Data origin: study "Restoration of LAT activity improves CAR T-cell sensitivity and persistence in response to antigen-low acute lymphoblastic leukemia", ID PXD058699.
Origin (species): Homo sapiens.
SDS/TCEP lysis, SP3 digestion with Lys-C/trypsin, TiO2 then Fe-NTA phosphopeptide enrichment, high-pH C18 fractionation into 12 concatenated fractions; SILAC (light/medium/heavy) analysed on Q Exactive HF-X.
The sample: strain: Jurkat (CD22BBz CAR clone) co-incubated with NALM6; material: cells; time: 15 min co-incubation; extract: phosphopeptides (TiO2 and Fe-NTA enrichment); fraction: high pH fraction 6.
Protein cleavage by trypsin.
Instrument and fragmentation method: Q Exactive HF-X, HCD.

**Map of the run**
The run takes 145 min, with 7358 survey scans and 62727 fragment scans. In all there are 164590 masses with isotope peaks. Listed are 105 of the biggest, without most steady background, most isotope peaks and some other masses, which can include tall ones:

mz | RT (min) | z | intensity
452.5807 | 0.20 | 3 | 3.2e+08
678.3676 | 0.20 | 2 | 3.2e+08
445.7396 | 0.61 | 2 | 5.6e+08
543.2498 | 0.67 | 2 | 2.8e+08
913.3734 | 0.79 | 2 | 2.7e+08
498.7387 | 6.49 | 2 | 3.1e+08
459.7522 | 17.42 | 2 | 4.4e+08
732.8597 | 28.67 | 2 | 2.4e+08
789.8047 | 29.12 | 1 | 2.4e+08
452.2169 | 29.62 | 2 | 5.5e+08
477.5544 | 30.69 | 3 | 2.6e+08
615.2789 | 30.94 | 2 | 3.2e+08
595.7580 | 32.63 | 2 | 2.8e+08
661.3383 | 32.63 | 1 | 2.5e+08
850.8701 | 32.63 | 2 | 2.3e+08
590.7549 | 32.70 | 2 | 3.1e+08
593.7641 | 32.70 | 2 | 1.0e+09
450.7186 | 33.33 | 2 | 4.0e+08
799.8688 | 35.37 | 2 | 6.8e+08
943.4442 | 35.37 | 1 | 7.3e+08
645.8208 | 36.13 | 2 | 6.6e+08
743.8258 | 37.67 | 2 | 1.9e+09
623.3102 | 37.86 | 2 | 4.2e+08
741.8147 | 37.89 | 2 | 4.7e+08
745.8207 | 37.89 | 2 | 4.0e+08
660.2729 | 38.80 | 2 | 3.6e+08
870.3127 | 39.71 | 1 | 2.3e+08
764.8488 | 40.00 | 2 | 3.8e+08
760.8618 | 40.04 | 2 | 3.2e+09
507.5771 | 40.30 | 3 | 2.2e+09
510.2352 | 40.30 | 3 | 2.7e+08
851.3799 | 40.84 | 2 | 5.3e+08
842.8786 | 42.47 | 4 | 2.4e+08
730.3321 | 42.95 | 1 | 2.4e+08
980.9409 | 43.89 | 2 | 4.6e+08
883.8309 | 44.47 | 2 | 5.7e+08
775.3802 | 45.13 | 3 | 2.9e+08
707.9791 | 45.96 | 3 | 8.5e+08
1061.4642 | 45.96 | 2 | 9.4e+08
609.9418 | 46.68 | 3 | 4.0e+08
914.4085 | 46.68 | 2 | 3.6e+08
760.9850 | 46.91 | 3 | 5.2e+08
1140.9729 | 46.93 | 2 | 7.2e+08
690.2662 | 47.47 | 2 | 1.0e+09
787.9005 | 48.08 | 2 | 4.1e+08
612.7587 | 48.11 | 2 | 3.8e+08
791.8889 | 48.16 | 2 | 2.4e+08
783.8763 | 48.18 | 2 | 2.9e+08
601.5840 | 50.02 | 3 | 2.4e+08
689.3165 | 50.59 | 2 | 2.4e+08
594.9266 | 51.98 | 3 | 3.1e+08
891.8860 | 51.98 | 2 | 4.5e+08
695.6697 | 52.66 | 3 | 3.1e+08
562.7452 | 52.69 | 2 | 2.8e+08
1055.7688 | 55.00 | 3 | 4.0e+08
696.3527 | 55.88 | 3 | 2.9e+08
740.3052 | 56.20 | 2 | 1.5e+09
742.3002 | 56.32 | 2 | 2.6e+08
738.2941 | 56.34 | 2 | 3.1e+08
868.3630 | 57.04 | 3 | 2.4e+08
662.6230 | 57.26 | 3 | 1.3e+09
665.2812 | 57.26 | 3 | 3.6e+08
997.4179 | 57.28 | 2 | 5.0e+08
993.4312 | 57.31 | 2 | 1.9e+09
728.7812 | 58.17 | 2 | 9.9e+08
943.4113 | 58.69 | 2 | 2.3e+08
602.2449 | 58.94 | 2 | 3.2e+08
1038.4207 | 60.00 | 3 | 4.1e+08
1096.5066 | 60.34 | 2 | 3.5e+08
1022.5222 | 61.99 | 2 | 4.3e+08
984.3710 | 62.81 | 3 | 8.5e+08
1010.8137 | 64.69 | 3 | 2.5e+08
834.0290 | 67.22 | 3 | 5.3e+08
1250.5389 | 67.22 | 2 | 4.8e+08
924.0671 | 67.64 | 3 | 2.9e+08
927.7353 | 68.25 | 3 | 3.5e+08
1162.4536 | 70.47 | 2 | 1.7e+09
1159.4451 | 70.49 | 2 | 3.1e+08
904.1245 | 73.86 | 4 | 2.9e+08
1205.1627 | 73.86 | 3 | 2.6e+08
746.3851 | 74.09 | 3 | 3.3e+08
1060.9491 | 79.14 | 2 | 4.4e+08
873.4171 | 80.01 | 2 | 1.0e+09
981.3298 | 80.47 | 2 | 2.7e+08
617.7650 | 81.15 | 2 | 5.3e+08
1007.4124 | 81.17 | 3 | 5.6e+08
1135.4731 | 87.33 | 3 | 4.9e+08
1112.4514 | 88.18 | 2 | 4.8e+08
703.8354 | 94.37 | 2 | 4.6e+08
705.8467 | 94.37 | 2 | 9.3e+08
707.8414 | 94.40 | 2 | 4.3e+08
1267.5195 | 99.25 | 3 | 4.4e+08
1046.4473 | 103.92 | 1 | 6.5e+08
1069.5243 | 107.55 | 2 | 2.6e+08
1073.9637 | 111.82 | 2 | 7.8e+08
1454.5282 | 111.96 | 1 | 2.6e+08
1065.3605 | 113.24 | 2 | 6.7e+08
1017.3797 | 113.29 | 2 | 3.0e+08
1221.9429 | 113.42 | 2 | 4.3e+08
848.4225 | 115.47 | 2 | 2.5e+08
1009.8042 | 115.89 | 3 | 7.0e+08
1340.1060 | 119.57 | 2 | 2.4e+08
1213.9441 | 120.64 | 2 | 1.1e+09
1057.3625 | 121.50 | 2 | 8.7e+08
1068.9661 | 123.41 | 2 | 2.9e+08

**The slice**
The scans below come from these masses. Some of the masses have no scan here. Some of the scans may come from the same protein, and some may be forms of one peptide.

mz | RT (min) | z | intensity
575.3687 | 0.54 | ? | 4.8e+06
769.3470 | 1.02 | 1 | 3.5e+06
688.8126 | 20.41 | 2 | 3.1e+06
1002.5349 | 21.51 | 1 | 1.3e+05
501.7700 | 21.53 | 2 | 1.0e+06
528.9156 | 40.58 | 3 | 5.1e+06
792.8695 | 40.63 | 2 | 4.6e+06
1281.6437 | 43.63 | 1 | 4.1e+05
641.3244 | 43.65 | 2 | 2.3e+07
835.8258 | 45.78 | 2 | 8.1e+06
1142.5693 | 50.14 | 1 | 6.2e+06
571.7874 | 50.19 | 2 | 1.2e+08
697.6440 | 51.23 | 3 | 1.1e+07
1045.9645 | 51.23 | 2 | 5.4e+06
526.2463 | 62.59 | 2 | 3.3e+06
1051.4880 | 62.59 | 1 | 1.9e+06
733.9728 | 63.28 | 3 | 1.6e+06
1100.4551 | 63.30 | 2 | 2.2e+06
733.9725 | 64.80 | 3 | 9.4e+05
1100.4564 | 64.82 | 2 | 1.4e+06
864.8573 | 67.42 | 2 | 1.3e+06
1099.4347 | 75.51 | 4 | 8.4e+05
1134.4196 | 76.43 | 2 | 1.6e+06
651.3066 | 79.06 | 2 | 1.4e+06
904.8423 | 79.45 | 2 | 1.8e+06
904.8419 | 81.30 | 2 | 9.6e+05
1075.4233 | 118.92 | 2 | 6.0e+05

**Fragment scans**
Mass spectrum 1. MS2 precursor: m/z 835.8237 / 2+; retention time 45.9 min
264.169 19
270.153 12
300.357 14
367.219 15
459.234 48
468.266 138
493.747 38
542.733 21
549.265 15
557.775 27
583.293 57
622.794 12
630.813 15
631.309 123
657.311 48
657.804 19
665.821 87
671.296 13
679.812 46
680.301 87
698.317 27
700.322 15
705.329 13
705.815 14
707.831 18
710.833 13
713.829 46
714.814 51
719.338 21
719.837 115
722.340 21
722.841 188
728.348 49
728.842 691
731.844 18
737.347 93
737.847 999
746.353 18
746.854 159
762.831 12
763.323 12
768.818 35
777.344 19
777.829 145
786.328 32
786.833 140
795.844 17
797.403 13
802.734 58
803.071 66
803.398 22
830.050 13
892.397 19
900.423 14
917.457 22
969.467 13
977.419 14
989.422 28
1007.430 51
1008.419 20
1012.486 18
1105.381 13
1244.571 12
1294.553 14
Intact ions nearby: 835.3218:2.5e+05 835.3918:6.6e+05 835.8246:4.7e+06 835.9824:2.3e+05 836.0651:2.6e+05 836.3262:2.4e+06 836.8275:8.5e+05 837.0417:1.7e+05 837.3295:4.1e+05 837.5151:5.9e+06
Peak labels: 367.219 y2 +WR[+6.0201], 468.266 y3 +T, 583.293 y4 +D, 698.317 y5 +D, 917.457 y7 +GR[+6.0201], 459.234 y7++, 542.733 y8++ +S[+79.9663], 680.301 y10++ +FQ, 900.423 y7-NH3, 493.747 y8-H3PO4++, 557.775 y9-H3PO4++, 631.309 y10-H3PO4++, 671.296 y10-H2O++, 714.814 y11-H3PO4++, 786.833 prec-H3PO4++
What it could be:
1) GSS[+79.9663]FQS[+79.9663]GR[+6.0201]DDTWR[+6.0201] (60%)
2) other (40%)

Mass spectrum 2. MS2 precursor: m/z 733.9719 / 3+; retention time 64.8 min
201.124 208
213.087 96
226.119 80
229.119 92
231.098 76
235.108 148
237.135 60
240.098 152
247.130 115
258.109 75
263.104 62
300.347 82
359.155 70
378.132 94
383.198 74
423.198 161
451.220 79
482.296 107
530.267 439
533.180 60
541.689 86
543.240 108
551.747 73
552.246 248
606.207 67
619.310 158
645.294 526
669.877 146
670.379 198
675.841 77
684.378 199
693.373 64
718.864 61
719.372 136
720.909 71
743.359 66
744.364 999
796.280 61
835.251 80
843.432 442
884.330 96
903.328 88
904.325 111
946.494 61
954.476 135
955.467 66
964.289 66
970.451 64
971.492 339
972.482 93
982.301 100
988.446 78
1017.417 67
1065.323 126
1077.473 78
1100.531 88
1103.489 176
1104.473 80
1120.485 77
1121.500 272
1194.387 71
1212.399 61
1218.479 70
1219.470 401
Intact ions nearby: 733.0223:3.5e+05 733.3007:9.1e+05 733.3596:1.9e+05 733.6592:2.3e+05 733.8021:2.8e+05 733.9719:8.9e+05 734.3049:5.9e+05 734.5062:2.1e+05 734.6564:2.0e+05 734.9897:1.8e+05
Peak labels: 383.198 y3 +SDR[+6.0201], 530.267 y4 +F, 645.294 y5 +D, 744.364 y6 +V, 843.432 y7 +V, 971.492 y8 +Q, 1100.531 y9 +E, 213.087 b2-NH3, 982.301 b8-NH3, 541.689 b9-H2O++, 1212.399 b10-NH3, 606.207 b10-H2O++, 359.155 internal TEQ
What it could be:
1) QTR[+6.0201]SS[+79.9663]GS[+79.9663]ETEQVVDFSDR[+6.0201] (25%)
2) QTR[+6.0201]S[+79.9663]S[+79.9663]GSETEQVVDFSDR[+6.0201] (20%)
3) QTR[+6.0201]S[+79.9663]SGS[+79.9663]ETEQVVDFSDR[+6.0201] (20%)
4) QT[+79.9663]R[+6.0201]SS[+79.9663]GSETEQVVDFSDR[+6.0201] (5%)
5) other (30%)
Too few site-determining ions to place the modification firmly.

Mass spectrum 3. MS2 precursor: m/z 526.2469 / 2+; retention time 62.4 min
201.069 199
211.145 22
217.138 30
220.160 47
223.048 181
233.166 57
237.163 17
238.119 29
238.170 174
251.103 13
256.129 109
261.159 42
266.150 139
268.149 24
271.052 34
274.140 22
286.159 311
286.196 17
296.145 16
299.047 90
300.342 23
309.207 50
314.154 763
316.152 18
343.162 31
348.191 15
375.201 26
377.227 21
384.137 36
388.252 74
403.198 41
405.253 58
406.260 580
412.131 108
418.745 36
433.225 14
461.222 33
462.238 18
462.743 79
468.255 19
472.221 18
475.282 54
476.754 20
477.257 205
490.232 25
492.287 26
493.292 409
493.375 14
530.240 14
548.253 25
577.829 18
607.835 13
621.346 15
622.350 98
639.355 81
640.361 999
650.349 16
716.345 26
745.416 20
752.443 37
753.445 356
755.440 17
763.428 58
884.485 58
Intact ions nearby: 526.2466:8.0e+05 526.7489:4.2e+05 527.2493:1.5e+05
Peak labels: 238.170 y2 +SK[+4.0251], 309.207 y3 +A, 406.260 y4 +P, 493.292 y5 +S, 640.361 y6 +F, 753.445 y7 +I, 377.227 y7++, 884.485 y8 +M, 299.047 b2 +S[+79.9663]M, 412.131 b3 +I, 220.160 y2-H2O, 388.252 y4-H2O, 475.282 y5-H2O, 622.350 y6-H2O, 201.069 b2-H3PO4, 314.154 b3-H3PO4, 461.222 b4-H3PO4, 548.253 b5-H3PO4, 716.345 b7-H3PO4, 271.052 a2, 384.137 a3, 477.257 prec-H3PO4++, 233.166 internal IF-CO, 238.119 internal SPA-H2O, 256.129 internal SPA, 261.159 internal IF, 343.162 internal SPAS, 348.191 internal IFS, 403.198 internal FSPA
What it could be:
1) S[+79.9663]MIFSPASK[+4.0251] (99%)

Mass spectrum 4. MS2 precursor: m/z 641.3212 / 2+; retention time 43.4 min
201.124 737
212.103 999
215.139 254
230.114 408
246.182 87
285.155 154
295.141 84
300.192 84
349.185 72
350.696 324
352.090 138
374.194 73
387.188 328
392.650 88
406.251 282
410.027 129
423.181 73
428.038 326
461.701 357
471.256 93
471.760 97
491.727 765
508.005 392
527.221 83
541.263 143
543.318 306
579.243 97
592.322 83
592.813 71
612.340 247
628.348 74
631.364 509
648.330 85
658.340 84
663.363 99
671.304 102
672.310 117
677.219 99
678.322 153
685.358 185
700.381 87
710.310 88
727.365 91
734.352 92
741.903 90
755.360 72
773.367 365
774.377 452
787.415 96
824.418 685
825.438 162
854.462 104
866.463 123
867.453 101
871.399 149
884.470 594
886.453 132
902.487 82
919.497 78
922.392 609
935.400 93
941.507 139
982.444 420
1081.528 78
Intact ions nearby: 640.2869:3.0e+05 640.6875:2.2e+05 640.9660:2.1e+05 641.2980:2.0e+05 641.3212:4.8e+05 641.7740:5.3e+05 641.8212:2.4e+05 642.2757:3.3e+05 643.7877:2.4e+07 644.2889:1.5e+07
Peak labels: 406.251 y3 +PQR[+6.0201], 631.364 y5 +PQ, 982.444 y8 +PSS[+79.9663], 491.727 y8++, 541.263 y9++ +V, 201.124 b2 +SI, 300.192 b3 +V, 700.381 y6-H3PO4, 350.696 y6-H3PO4++, 787.415 y7-H3PO4, 884.470 y8-H3PO4, 352.090 internal PSS[+79.9663]
What it could be:
1) SIVPSS[+79.9663]PQPQR[+6.0201] (98%)

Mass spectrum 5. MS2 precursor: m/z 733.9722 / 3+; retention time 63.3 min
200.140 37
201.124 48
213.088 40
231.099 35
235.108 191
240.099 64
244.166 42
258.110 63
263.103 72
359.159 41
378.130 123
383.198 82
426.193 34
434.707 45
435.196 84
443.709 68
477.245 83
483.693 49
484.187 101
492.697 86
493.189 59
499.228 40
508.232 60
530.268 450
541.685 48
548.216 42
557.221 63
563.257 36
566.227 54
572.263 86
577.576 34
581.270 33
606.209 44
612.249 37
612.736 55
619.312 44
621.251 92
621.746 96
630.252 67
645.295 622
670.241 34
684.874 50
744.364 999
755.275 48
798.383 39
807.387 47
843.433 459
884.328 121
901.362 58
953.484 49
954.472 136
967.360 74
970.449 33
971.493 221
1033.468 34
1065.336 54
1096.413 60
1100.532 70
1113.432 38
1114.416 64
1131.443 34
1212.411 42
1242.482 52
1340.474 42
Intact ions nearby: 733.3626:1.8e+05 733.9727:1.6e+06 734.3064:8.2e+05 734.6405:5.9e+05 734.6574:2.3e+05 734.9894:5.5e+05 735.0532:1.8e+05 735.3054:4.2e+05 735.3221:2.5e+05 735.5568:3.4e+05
Peak labels: 383.198 y3 +SDR[+6.0201], 530.268 y4 +F, 645.295 y5 +D, 744.364 y6 +V, 843.433 y7 +V, 971.493 y8 +Q, 1100.532 y9 +E, 953.484 y8-H2O, 954.472 y8-NH3, 477.245 y8-H2O++, 213.088 b2-NH3, 541.685 b9-H2O++, 1131.443 b10-H3PO4, 566.227 b10-H3PO4++, 606.209 b10-H2O++, 630.252 b11-H3PO4++, 670.241 b11-H2O++, 231.099 internal ET, 235.108 internal FS, 240.099 internal EQ-H2O, 258.110 internal EQ, 263.103 internal DF, 359.159 internal TEQ
What it could be:
1) QTR[+6.0201]SS[+79.9663]GS[+79.9663]ETEQVVDFSDR[+6.0201] (25%)
2) QTR[+6.0201]S[+79.9663]SGS[+79.9663]ETEQVVDFSDR[+6.0201] (25%)
3) QTR[+6.0201]S[+79.9663]S[+79.9663]GSETEQVVDFSDR[+6.0201] (15%)
4) QT[+79.9663]R[+6.0201]SSGS[+79.9663]ETEQVVDFSDR[+6.0201] (5%)
5) other (30%)
Too few site-determining ions to place the modification firmly.

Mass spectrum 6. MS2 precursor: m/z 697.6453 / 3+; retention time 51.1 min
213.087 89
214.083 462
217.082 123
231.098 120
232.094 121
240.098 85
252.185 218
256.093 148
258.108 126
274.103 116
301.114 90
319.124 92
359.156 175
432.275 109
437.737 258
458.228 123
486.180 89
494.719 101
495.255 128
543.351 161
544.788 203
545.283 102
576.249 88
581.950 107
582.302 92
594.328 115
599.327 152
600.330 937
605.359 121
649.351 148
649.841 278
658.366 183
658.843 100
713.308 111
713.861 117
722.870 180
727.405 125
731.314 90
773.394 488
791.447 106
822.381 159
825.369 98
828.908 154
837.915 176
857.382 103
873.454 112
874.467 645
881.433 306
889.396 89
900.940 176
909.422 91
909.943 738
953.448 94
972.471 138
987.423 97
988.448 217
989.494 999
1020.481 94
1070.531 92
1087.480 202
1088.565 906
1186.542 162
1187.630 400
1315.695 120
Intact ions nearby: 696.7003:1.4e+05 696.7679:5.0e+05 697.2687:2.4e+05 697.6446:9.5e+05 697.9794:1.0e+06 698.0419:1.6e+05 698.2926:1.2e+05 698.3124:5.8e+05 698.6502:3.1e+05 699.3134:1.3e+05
Peak labels: 252.185 y2 +TK[+4.0251], 543.351 y4 +R[+6.0201]E, 658.366 y5 +D, 825.369 y6 +S[+79.9663], 1087.480 y8 +DF, 1186.542 y9 +V, 822.381 y13++, 232.094 b3 +SSG, 319.124 b4 +S, 727.405 y6-H3PO4, 874.467 y7-H3PO4, 437.737 y7-H3PO4++, 989.494 y8-H3PO4, 495.255 y8-H3PO4++, 1088.565 y9-H3PO4, 544.788 y9-H3PO4++, 1187.630 y10-H3PO4, 594.328 y10-H3PO4++, 1315.695 y11-H3PO4, 722.870 y12-H3PO4++, 773.394 y13-H3PO4++, 837.915 y14-H3PO4++, 881.433 y15-H3PO4++, 909.943 y16-H3PO4++, 953.448 y17-H3PO4++, 214.083 b3-H2O, 301.114 b4-H2O, 987.423 b10-NH3, 213.087 internal ET-H2O, 217.082 internal SE, 231.098 internal ET, 240.098 internal EQ-H2O, 256.093 internal GSE-H2O, 258.108 internal EQ, 274.103 internal GSE, 359.156 internal TEQ
What it could be:
1) SSGSETEQVVDFS[+79.9663]DR[+6.0201]ETK[+4.0251] (99%)

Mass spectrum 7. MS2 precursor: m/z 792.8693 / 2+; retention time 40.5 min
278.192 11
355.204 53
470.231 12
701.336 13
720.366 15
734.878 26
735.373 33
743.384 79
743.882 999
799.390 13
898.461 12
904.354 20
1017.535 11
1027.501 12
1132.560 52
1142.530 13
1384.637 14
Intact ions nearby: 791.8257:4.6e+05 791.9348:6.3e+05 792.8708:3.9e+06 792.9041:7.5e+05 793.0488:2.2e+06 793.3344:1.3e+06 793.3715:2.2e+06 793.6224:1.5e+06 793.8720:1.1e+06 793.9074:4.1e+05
Peak labels: 355.204 y3 +SSR[+6.0201], 470.231 y4 +D, 799.390 y7 +SLE, 898.461 y8 +V, 1027.501 y9 +E, 1142.530 y10 +D, 1017.535 b9-H3PO4, 1132.560 b10-H3PO4, 743.882 prec-H3PO4++
What it could be:
1) IS[+79.9663]R[+6.0201]DEVSLEDSSR[+6.0201] (99%)

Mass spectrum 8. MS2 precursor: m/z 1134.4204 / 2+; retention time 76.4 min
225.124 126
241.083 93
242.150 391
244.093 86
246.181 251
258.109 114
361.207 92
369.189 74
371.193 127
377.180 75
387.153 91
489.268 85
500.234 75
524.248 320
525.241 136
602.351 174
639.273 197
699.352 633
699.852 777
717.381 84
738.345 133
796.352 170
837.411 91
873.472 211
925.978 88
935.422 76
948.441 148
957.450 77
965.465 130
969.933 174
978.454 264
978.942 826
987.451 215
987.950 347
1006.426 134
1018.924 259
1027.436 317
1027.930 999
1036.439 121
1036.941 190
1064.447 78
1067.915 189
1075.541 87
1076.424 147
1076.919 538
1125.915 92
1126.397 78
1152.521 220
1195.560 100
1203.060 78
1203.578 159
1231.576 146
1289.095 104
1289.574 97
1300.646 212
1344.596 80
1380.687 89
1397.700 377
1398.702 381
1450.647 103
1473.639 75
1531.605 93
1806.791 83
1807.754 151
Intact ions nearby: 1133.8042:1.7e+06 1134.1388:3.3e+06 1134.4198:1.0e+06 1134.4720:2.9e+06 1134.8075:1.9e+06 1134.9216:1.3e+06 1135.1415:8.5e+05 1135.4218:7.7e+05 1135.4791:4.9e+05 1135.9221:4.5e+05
Peak labels: 377.180 y3 +SDR, 524.248 y4 +F, 639.273 y5 +D, 738.345 y6 +V, 837.411 y7 +V, 965.465 y8 +Q, 1195.560 y10 +TE, 948.441 y8-NH3, 1450.647 y13-H3PO4, 369.189 b3-NH3, 1125.915 prec-NH3++
What it could be:
1) QTRS[+79.9663]S[+79.9663]GS[+79.9663]ETEQVVDFSDR (65%)
2) QT[+79.9663]RSS[+79.9663]GS[+79.9663]ETEQVVDFSDR (5%)
3) QT[+79.9663]RS[+79.9663]SGS[+79.9663]ETEQVVDFSDR (5%)
4) other (25%)
Too few site-determining ions to place the modification firmly.

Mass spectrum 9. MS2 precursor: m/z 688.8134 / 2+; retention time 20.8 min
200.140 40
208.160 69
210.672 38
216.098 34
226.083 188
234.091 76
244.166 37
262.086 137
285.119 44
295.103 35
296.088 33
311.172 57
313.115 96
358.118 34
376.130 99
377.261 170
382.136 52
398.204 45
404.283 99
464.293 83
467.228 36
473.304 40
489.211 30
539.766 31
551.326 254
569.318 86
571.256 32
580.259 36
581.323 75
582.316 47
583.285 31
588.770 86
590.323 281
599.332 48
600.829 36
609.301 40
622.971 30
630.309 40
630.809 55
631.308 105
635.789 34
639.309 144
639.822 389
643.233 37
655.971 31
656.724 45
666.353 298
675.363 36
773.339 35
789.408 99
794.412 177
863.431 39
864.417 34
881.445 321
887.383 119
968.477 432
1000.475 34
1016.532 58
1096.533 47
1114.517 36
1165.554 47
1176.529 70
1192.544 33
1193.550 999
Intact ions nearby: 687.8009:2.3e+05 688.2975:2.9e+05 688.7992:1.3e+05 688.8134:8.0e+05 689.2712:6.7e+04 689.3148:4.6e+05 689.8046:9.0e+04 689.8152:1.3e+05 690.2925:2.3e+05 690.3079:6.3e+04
Peak labels: 377.261 y3 +PVR[+6.0201], 464.293 y4 +S, 551.326 y5 +S, 666.353 y6 +D, 794.412 y7 +Q, 881.445 y8 +S, 968.477 y9 +S, 1096.533 y10 +Q, 863.431 y8-H2O, 864.417 y8-NH3, 539.766 y10-H2O++, 1165.554 y11-H3PO4, 583.285 y11-H3PO4++, 311.172 b3-H3PO4, 398.204 b4-H3PO4, 639.822 prec-H3PO4++
What it could be:
1) LS[+79.9663]QSSQDSSPVR[+6.0201] (99%)

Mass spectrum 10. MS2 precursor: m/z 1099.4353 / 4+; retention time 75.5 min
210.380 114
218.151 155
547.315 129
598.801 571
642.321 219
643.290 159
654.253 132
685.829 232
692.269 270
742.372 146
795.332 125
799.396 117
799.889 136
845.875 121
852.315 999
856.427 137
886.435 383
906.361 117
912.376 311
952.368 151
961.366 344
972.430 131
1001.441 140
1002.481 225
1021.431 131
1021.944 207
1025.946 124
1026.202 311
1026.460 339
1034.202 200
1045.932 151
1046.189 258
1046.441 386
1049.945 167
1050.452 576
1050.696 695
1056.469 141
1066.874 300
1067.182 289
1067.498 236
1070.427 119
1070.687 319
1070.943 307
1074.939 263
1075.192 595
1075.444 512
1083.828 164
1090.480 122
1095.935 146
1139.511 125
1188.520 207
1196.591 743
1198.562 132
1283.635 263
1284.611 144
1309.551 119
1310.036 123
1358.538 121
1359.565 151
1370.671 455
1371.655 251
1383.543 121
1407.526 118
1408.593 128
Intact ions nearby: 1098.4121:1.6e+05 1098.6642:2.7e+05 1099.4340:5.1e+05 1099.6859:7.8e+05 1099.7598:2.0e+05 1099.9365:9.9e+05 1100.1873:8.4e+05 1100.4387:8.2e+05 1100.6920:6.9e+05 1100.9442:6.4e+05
Peak labels: 218.151 y2 +AK, 547.315 y5 +ESI, 799.396 y7 +HD, 886.435 y8 +S, 1196.591 y11 +PNV, 598.801 y11++, 1283.635 y12 +S, 642.321 y12++, 1370.671 y13 +S, 685.829 y13++, 742.372 y14++ +I, 799.889 y15++ +D, 856.427 y16++ +I, 1358.538 y25++, 654.253 b6, 961.366 b17++, 1188.520 y22-H3PO4++, 1309.551 y25-H3PO4++, 1408.593 y27-H3PO4++, 852.315 b8-H3PO4, 1383.543 b12-H3PO4, 692.269 b12-H3PO4++, 912.376 b17-H3PO4++, 952.368 b17-H2O++, 1407.526 b25-H3PO4++, 1074.939 prec-H3PO4++++, 1075.192 prec-H3PO4++++ iso1, 1075.444 prec-H3PO4++++ iso2
What it could be:
1) NTADHDES[+79.9663]PPRT[+79.9663]PTGNAPSS[+79.9663]ES[+79.9663]DIDISSPNVSHDESIAK (30%)
2) NTADHDES[+79.9663]PPRT[+79.9663]PTGNAPS[+79.9663]S[+79.9663]ESDIDISSPNVSHDESIAK (30%)
3) NTADHDES[+79.9663]PPRT[+79.9663]PTGNAPS[+79.9663]SES[+79.9663]DIDISSPNVSHDESIAK (25%)
4) other (15%)
Too few site-determining ions to place the modification firmly.

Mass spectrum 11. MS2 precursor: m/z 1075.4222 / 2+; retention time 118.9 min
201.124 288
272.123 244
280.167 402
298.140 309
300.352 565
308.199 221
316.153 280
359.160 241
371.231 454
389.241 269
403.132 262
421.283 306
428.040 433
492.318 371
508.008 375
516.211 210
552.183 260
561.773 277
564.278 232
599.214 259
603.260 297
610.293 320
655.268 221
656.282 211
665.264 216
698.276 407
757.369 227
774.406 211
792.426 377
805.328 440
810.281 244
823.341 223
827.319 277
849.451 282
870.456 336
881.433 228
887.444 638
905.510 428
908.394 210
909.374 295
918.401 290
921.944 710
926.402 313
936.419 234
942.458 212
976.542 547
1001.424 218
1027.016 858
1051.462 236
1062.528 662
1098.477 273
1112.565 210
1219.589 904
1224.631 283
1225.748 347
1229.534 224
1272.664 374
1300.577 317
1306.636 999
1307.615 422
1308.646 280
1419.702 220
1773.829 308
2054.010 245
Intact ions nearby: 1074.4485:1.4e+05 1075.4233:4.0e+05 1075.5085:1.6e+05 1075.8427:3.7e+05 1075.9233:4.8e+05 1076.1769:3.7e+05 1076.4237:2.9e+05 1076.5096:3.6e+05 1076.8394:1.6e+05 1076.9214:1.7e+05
Peak labels: 201.124 b2 +LS, 316.153 b3 +D, 665.264 b6 +SMM, 823.341 b8 +SA, 936.419 b9 +L, 1051.462 b10 +D, 272.123 y3-H2O, 1001.424 y11-H3PO4, 1229.534 y13-H3PO4, 1300.577 y14-H3PO4, 298.140 b3-H2O, 516.211 b5-H2O, 805.328 b8-H2O, 918.401 b9-H2O
What it could be:
1) LSDSMMSALDLS[+79.9663]GNADDGVGD (90%)

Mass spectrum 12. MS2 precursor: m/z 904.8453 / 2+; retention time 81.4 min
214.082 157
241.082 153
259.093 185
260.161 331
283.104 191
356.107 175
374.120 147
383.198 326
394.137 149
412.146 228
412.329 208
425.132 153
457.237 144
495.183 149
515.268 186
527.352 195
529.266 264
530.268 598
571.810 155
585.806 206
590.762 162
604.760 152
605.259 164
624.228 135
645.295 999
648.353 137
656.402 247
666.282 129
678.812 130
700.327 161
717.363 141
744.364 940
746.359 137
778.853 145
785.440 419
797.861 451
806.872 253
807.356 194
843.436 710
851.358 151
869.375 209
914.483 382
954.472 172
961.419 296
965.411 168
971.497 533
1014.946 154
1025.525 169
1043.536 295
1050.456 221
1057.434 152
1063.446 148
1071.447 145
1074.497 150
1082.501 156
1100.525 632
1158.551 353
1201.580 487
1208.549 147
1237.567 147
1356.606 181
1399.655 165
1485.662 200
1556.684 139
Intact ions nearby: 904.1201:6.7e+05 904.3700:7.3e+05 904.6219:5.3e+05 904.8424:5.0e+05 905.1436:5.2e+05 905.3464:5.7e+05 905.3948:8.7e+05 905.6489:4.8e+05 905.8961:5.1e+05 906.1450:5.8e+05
Peak labels: 383.198 y3 +SDR[+6.0201], 530.268 y4 +F, 645.295 y5 +D, 744.364 y6 +V, 843.436 y7 +V, 971.497 y8 +Q, 1100.525 y9 +E, 1201.580 y10 +T, 954.472 y8-NH3, 1399.655 y12-H3PO4, 700.327 y12-H3PO4++, 214.082 b3-H3PO4
What it could be:
1) SS[+79.9663]GS[+79.9663]ETEQVVDFSDR[+6.0201] (50%)
2) S[+79.9663]SGS[+79.9663]ETEQVVDFSDR[+6.0201] (45%)
Too few site-determining ions to place the modification firmly.

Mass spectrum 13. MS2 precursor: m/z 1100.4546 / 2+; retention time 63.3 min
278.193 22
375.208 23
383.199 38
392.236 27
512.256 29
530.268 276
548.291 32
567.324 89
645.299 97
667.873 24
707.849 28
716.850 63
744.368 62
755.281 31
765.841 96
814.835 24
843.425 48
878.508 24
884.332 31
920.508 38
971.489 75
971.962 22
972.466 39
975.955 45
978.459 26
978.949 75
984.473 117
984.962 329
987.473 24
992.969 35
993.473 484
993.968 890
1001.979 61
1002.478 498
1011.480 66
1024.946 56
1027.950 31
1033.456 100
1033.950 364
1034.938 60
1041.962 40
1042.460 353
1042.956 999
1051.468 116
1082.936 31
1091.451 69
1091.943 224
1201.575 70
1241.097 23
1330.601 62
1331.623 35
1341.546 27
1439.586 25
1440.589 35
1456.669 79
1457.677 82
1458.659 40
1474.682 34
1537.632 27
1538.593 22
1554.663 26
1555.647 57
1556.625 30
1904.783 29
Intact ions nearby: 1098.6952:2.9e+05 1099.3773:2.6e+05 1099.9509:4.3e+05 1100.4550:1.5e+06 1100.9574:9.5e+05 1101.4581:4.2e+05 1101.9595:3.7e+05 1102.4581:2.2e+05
Peak labels: 383.199 y3 +SDR[+6.0201], 530.268 y4 +F, 645.299 y5 +D, 744.368 y6 +V, 843.425 y7 +V, 971.489 y8 +Q, 1201.575 y10 +TE, 1330.601 y11 +E, 1554.663 y13 +GS[+79.9663], 392.236 b3 +QTR[+6.0201], 512.256 y4-H2O, 1456.669 y13-H3PO4, 375.208 b3-NH3, 548.291 b5-H3PO4, 1537.632 b13-H2O, 1538.593 b13-NH3, 1051.468 prec-H3PO4++, 1091.451 prec-H2O++, 1091.943 prec-NH3++, 1457.677 y13-H3PO4 iso1
What it could be:
1) QTR[+6.0201]S[+79.9663]SGS[+79.9663]ETEQVVDFSDR[+6.0201] (35%)
2) QTR[+6.0201]SS[+79.9663]GS[+79.9663]ETEQVVDFSDR[+6.0201] (30%)
3) QTR[+6.0201]S[+79.9663]S[+79.9663]GSETEQVVDFSDR[+6.0201] (25%)
Too few site-determining ions to place the modification firmly.

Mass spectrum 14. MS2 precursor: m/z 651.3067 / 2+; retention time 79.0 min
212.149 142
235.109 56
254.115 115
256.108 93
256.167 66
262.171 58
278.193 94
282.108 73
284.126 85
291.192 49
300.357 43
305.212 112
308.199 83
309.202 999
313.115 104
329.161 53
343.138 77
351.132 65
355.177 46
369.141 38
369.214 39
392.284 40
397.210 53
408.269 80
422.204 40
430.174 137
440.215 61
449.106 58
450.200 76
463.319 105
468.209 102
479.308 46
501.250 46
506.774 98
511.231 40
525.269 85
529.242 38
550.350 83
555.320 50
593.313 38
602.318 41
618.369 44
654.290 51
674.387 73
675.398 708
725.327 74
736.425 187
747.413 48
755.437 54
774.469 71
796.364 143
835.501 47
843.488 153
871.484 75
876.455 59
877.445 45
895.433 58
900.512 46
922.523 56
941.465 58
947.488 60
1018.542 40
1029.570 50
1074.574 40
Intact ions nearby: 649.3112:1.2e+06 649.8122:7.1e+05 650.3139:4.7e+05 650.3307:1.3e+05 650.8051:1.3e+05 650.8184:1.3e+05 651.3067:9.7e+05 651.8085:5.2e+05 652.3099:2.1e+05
Peak labels: 392.284 y3 +LQK[+4.0251], 463.319 y4 +A, 675.398 y6 +PD, 774.469 y7 +V, 941.465 y8 +S[+79.9663], 262.171 y2-NH3, 843.488 y8-H3PO4, 1029.570 y9-H3PO4, 343.138 b3-H2O, 430.174 b4-H3PO4, 529.242 b5-H3PO4, 602.318 prec-H3PO4++, 284.126 internal PDA, 397.210 internal PDAL, 525.269 internal PDALQ
What it could be:
1) SSWS[+79.9663]VPDALQK[+4.0251] (99%)

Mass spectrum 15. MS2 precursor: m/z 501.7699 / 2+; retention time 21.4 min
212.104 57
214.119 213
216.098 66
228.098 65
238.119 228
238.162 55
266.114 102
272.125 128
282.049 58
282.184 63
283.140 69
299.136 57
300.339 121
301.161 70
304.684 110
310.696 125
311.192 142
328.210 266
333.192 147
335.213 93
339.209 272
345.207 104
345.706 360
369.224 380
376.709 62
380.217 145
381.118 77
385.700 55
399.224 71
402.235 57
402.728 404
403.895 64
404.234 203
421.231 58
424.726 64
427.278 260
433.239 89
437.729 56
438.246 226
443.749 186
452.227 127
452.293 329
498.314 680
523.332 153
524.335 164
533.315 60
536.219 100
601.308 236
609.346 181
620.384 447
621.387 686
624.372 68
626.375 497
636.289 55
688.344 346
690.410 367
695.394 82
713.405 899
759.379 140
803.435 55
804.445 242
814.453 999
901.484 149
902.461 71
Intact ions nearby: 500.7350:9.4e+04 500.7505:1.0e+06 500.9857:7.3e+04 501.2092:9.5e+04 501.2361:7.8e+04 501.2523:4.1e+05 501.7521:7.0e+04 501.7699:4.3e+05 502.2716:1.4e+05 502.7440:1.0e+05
Peak labels: 328.210 y2 +FR[+6.0201], 427.278 y3 +V, 498.314 y4 +A, 626.375 y5 +Q, 713.405 y6 +S, 814.453 y7 +T, 901.484 y8 +S, 609.346 y5-NH3, 695.394 y6-H2O, 272.125 b3-H2O
What it could be:
1) TSTSQAVFR[+6.0201] (99%)

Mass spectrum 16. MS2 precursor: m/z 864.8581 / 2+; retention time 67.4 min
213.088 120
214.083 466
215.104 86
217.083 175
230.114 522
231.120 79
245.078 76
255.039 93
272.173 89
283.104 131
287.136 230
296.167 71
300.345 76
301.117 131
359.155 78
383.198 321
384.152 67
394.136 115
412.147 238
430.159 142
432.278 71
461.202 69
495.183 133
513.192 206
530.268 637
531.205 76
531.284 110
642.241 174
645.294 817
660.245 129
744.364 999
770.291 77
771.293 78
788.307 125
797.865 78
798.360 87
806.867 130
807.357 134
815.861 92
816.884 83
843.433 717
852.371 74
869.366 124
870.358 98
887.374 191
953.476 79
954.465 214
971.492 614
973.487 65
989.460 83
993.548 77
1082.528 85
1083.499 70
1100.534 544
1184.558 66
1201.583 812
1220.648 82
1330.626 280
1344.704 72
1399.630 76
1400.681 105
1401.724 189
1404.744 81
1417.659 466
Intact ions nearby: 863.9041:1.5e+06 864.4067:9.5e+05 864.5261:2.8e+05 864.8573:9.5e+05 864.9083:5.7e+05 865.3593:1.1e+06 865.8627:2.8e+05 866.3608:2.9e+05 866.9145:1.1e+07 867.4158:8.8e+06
Peak labels: 296.167 y2 +DR[+6.0201], 383.198 y3 +S, 530.268 y4 +F, 645.294 y5 +D, 744.364 y6 +V, 843.433 y7 +V, 971.492 y8 +Q, 1100.534 y9 +E, 1201.583 y10 +T, 1330.626 y11 +E, 1417.659 y12 +S, 255.039 b2 +SS[+79.9663], 953.476 y8-H2O, 954.465 y8-NH3, 1082.528 y9-H2O, 1083.499 y9-NH3, 1184.558 y10-NH3, 214.083 b3-H3PO4, 301.117 b4-H3PO4, 430.159 b5-H3PO4, 531.205 b6-H3PO4, 660.245 b7-H3PO4, 788.307 b8-H3PO4, 887.374 b9-H3PO4, 215.104 internal VD, 217.083 internal SE, 359.155 internal TEQ
What it could be:
1) SS[+79.9663]GSETEQVVDFSDR[+6.0201] (60%)
2) S[+79.9663]SGSETEQVVDFSDR[+6.0201] (35%)
Too few site-determining ions to place the modification firmly.

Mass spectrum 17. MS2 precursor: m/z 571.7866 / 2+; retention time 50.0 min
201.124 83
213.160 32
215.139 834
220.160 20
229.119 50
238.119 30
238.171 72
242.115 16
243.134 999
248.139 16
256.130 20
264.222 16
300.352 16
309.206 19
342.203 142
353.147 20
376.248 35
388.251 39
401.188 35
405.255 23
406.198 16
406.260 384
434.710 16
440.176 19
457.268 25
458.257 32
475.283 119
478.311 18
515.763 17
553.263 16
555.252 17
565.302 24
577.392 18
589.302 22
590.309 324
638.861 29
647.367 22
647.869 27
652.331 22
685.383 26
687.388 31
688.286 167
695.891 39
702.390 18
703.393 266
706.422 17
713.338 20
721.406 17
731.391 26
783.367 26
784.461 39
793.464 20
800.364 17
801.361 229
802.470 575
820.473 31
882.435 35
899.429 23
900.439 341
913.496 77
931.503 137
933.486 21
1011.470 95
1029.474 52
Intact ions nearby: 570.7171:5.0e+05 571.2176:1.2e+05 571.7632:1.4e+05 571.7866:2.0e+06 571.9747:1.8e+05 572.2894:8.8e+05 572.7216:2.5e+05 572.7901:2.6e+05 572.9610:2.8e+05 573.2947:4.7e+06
Peak labels: 238.171 y2 +SK[+4.0251], 309.206 y3 +A, 406.260 y4 +P, 688.286 y6 +DS[+79.9663], 401.188 y7++ +L, 900.439 y8 +V, 1029.474 y9 +E, 243.134 b2 +IE, 342.203 b3 +V, 220.160 y2-H2O, 388.251 y4-H2O, 475.283 y5-H3PO4, 555.252 y5-H2O, 590.309 y6-H3PO4, 703.393 y7-H3PO4, 783.367 y7-H2O, 882.435 y8-H2O, 931.503 y9-H3PO4, 1011.470 y9-H2O, 215.139 a2, 201.124 internal EV-CO, 213.160 internal VL, 229.119 internal EV, 238.119 internal PAS-H2O, 256.130 internal PAS
What it could be:
1) IEVLDS[+79.9663]PASK[+4.0251] (99%)

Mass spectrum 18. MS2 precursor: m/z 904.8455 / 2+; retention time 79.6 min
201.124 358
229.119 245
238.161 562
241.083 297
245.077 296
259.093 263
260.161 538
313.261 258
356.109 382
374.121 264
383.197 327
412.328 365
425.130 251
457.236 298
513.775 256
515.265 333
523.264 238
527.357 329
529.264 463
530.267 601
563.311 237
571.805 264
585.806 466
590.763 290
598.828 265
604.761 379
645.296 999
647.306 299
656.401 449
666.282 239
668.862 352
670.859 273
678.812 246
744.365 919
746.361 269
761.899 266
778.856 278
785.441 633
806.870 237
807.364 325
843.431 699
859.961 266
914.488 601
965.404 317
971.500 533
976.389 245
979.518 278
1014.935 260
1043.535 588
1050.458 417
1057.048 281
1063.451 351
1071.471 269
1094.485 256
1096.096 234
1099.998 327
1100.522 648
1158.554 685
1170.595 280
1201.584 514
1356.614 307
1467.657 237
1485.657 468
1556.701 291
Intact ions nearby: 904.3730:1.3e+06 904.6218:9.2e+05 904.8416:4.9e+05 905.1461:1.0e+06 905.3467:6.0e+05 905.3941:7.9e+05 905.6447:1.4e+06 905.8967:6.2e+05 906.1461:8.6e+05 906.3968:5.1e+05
Peak labels: 383.197 y3 +SDR[+6.0201], 530.267 y4 +F, 645.296 y5 +D, 744.365 y6 +V, 843.431 y7 +V, 971.500 y8 +Q, 1100.522 y9 +E, 1201.584 y10 +T
What it could be:
1) S[+79.9663]SGS[+79.9663]ETEQVVDFSDR[+6.0201] (35%)
2) S[+79.9663]S[+79.9663]GSETEQVVDFSDR[+6.0201] (35%)
3) SS[+79.9663]GS[+79.9663]ETEQVVDFSDR[+6.0201] (25%)
Too few site-determining ions to place the modification firmly.

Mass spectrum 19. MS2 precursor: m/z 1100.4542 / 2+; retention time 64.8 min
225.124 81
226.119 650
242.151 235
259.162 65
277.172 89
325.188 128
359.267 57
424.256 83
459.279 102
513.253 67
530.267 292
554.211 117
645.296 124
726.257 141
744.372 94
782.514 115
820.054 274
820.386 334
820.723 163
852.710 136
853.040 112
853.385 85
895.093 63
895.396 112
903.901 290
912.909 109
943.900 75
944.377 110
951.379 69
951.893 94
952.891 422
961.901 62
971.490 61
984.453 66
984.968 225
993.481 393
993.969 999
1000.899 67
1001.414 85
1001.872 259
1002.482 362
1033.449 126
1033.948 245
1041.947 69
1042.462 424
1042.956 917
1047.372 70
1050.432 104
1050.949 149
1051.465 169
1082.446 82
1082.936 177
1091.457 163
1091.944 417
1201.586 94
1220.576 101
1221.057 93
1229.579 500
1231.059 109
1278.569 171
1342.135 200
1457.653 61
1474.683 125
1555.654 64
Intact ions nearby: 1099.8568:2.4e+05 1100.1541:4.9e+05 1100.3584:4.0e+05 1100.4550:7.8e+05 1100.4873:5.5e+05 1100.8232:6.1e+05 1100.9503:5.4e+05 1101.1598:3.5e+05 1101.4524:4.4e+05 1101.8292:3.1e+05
Peak labels: 530.267 y4, 645.296 y5 +D, 744.372 y6 +V, 971.490 y8 +QV, 1201.586 y10 +TE, 1474.683 y13 +GSE, 952.891 b16++, 1457.653 b13-H3PO4, 903.901 b16-H3PO4++, 944.377 b16-NH3++, 1001.872 b17-NH3++, 1051.465 prec-H3PO4++, 1091.457 prec-H2O++, 1091.944 prec-NH3++
What it could be:
1) QTR[+6.0201]S[+79.9663]S[+79.9663]GSETEQVVDFSDR[+6.0201] (35%)
2) QT[+79.9663]R[+6.0201]SS[+79.9663]GSETEQVVDFSDR[+6.0201] (20%)
3) QT[+79.9663]R[+6.0201]S[+79.9663]SGSETEQVVDFSDR[+6.0201] (10%)
4) other (35%)
Too few site-determining ions to place the modification firmly.

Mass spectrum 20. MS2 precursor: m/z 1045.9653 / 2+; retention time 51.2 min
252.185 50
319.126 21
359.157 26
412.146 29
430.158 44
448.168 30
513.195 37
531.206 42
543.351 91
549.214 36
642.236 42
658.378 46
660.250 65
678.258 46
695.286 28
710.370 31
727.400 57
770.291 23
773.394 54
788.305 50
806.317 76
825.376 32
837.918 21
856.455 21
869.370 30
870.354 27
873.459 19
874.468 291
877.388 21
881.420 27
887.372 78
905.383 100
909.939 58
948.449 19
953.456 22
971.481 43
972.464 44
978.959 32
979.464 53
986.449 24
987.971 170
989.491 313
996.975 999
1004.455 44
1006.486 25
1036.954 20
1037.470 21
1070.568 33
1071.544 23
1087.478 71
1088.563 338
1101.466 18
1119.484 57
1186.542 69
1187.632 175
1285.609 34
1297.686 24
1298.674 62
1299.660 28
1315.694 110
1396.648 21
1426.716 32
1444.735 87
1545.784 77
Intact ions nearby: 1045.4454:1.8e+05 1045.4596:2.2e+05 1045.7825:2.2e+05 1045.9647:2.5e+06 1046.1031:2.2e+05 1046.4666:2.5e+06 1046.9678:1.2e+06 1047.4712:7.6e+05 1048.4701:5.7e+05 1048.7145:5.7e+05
The same neutral mass as scan 6, in a different charge state and at about the same time. Shared peaks include that scan's b4, y2, y4, y5, y6, y8 and y9.
Peak labels: 252.185 y2 +TK[+4.0251], 543.351 y4 +R[+6.0201]E, 658.378 y5 +D, 825.376 y6 +S[+79.9663], 1087.478 y8 +DF, 1186.542 y9 +V, 1285.609 y10 +V, 319.126 b4, 448.168 b5 +E, 549.214 b6 +T, 678.258 b7 +E, 806.317 b8 +Q, 905.383 b9 +V, 1004.455 b10 +V, 1119.484 b11 +D, 727.400 y6-H3PO4, 874.468 y7-H3PO4, 989.491 y8-H3PO4, 1088.563 y9-H3PO4, 1187.632 y10-H3PO4, 1315.694 y11-H3PO4, 1396.648 y11-NH3, 1444.735 y12-H3PO4, 1545.784 y13-H3PO4, 773.394 y13-H3PO4++, 837.918 y14-H3PO4++, 909.939 y16-H3PO4++, 953.456 y17-H3PO4++, 430.158 b5-H2O, 531.206 b6-H2O, 660.250 b7-H2O, 788.305 b8-H2O, 887.372 b9-H2O, 986.449 b10-H2O, 1101.466 b11-H2O, 877.388 a9, 996.975 prec-H3PO4++, 1036.954 prec-H2O++, 359.157 internal TEQ
What it could be:
1) SSGSETEQVVDFS[+79.9663]DR[+6.0201]ETK[+4.0251] (99%)

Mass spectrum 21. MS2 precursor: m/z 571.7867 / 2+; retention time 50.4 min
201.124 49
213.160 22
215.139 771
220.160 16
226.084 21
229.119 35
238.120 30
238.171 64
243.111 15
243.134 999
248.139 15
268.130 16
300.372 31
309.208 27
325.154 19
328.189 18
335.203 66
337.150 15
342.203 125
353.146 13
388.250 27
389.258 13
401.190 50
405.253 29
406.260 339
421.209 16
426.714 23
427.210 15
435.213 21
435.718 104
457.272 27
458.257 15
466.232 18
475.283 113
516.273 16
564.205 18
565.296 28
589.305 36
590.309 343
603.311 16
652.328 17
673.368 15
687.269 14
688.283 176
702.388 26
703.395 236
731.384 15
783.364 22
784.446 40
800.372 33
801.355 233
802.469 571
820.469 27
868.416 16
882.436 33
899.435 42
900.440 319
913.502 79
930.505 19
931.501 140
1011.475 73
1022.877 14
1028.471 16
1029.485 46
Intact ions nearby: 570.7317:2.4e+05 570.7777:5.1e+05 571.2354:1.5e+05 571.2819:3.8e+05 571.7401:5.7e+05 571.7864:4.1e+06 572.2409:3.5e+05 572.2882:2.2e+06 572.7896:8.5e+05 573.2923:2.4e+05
The same precursor as scan 17 and at about the same time. Recurring here: scan 17's b3, y2, y3, y4, y6, y7++, y8 and y9.
Peak labels: 238.171 y2 +SK[+4.0251], 309.208 y3 +A, 406.260 y4 +P, 688.283 y6 +DS[+79.9663], 401.190 y7++ +L, 900.440 y8 +V, 1029.485 y9 +E, 243.134 b2 +IE, 342.203 b3 +V, 220.160 y2-H2O, 388.250 y4-H2O, 475.283 y5-H3PO4, 590.309 y6-H3PO4, 703.395 y7-H3PO4, 783.364 y7-H2O, 802.469 y8-H3PO4, 882.436 y8-H2O, 931.501 y9-H3PO4, 1011.475 y9-H2O, 215.139 a2, 201.124 internal EV-CO, 213.160 internal VL, 229.119 internal EV, 328.189 internal VLD
What it could be:
1) IEVLDS[+79.9663]PASK[+4.0251] (99%)

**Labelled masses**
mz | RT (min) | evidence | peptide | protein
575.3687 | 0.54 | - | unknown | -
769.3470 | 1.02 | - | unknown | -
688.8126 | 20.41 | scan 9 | LS[+79.9663]QSSQDSSPVR[+6.0201] | KAT7
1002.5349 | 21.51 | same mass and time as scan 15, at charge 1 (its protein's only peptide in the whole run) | TSTSQAVFR[+6.0201] | DARS1 (rests on one peptide)
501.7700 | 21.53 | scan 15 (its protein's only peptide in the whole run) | TSTSQAVFR[+6.0201] | DARS1 (rests on one peptide)
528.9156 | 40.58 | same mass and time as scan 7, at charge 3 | IS[+79.9663]R[+6.0201]DEVSLEDSSR[+6.0201] | STIM2
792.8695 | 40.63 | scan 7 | IS[+79.9663]R[+6.0201]DEVSLEDSSR[+6.0201] | STIM2
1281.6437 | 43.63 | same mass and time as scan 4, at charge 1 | SIVPSS[+79.9663]PQPQR[+6.0201] | STIM2
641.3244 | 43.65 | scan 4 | SIVPSS[+79.9663]PQPQR[+6.0201] | STIM2
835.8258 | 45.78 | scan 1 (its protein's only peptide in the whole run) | GSS[+79.9663]FQS[+79.9663]GR[+6.0201]DDTWR[+6.0201] (uncertain) | EXOC2, if the peptide is right (rests on one peptide)
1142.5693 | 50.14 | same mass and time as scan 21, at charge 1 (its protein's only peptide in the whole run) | IEVLDS[+79.9663]PASK[+4.0251] | NOPCHAP1 (rests on one peptide)
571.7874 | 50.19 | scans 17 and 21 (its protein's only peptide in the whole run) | IEVLDS[+79.9663]PASK[+4.0251] | NOPCHAP1 (rests on one peptide)
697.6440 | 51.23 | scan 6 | SSGSETEQVVDFS[+79.9663]DR[+6.0201]ETK[+4.0251] | KAT7
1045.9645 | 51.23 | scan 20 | SSGSETEQVVDFS[+79.9663]DR[+6.0201]ETK[+4.0251] | KAT7
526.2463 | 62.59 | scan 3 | S[+79.9663]MIFSPASK[+4.0251] | STIM2
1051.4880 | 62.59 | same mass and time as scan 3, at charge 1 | S[+79.9663]MIFSPASK[+4.0251] | STIM2
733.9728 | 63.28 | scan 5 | QTR[+6.0201]SS[+79.9663]GS[+79.9663]ETEQVVDFSDR[+6.0201] (only a guess) | KAT7, if the peptide is right
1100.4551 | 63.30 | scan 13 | QTR[+6.0201]S[+79.9663]SGS[+79.9663]ETEQVVDFSDR[+6.0201] (site uncertain) | KAT7
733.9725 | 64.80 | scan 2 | QTR[+6.0201]SS[+79.9663]GS[+79.9663]ETEQVVDFSDR[+6.0201] (only a guess) | KAT7, if the peptide is right
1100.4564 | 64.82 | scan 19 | QTR[+6.0201]S[+79.9663]S[+79.9663]GSETEQVVDFSDR[+6.0201] (only a guess) | KAT7, if the peptide is right
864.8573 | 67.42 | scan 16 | SS[+79.9663]GSETEQVVDFSDR[+6.0201] (site uncertain) | KAT7
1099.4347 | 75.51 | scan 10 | NTADHDES[+79.9663]PPRT[+79.9663]PTGNAPSS[+79.9663]ES[+79.9663]DIDISSPNVSHDESIAK (only a guess) | KAT7, if the peptide is right
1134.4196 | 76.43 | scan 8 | QTRS[+79.9663]S[+79.9663]GS[+79.9663]ETEQVVDFSDR (uncertain) | KAT7, if the peptide is right
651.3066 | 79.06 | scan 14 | SSWS[+79.9663]VPDALQK[+4.0251] | STIM2
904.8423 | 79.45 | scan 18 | S[+79.9663]SGS[+79.9663]ETEQVVDFSDR[+6.0201] (site uncertain) | KAT7
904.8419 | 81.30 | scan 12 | SS[+79.9663]GS[+79.9663]ETEQVVDFSDR[+6.0201] (site uncertain) | KAT7
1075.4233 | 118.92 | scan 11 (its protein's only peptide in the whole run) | LSDSMMSALDLS[+79.9663]GNADDGVGD | GNL3L (rests on one peptide)

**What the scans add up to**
- Scans 3, 4, 7 and 14: 4 peptides of Stromal interaction molecule 2 (STIM2, Q9P246). These scans cover residues 343-353, 518-528, 625-637 and 661-669 of its 746 residues.
- Scans 6, 9, 12, 13, 16, 18 and 20: 4 peptides of Histone acetyltransferase KAT7 (KAT7, O95251). These scans cover residues 49-60 and 96-116 of its 611 residues. Scans 2, 5, 8, 10 and 19 may belong here too.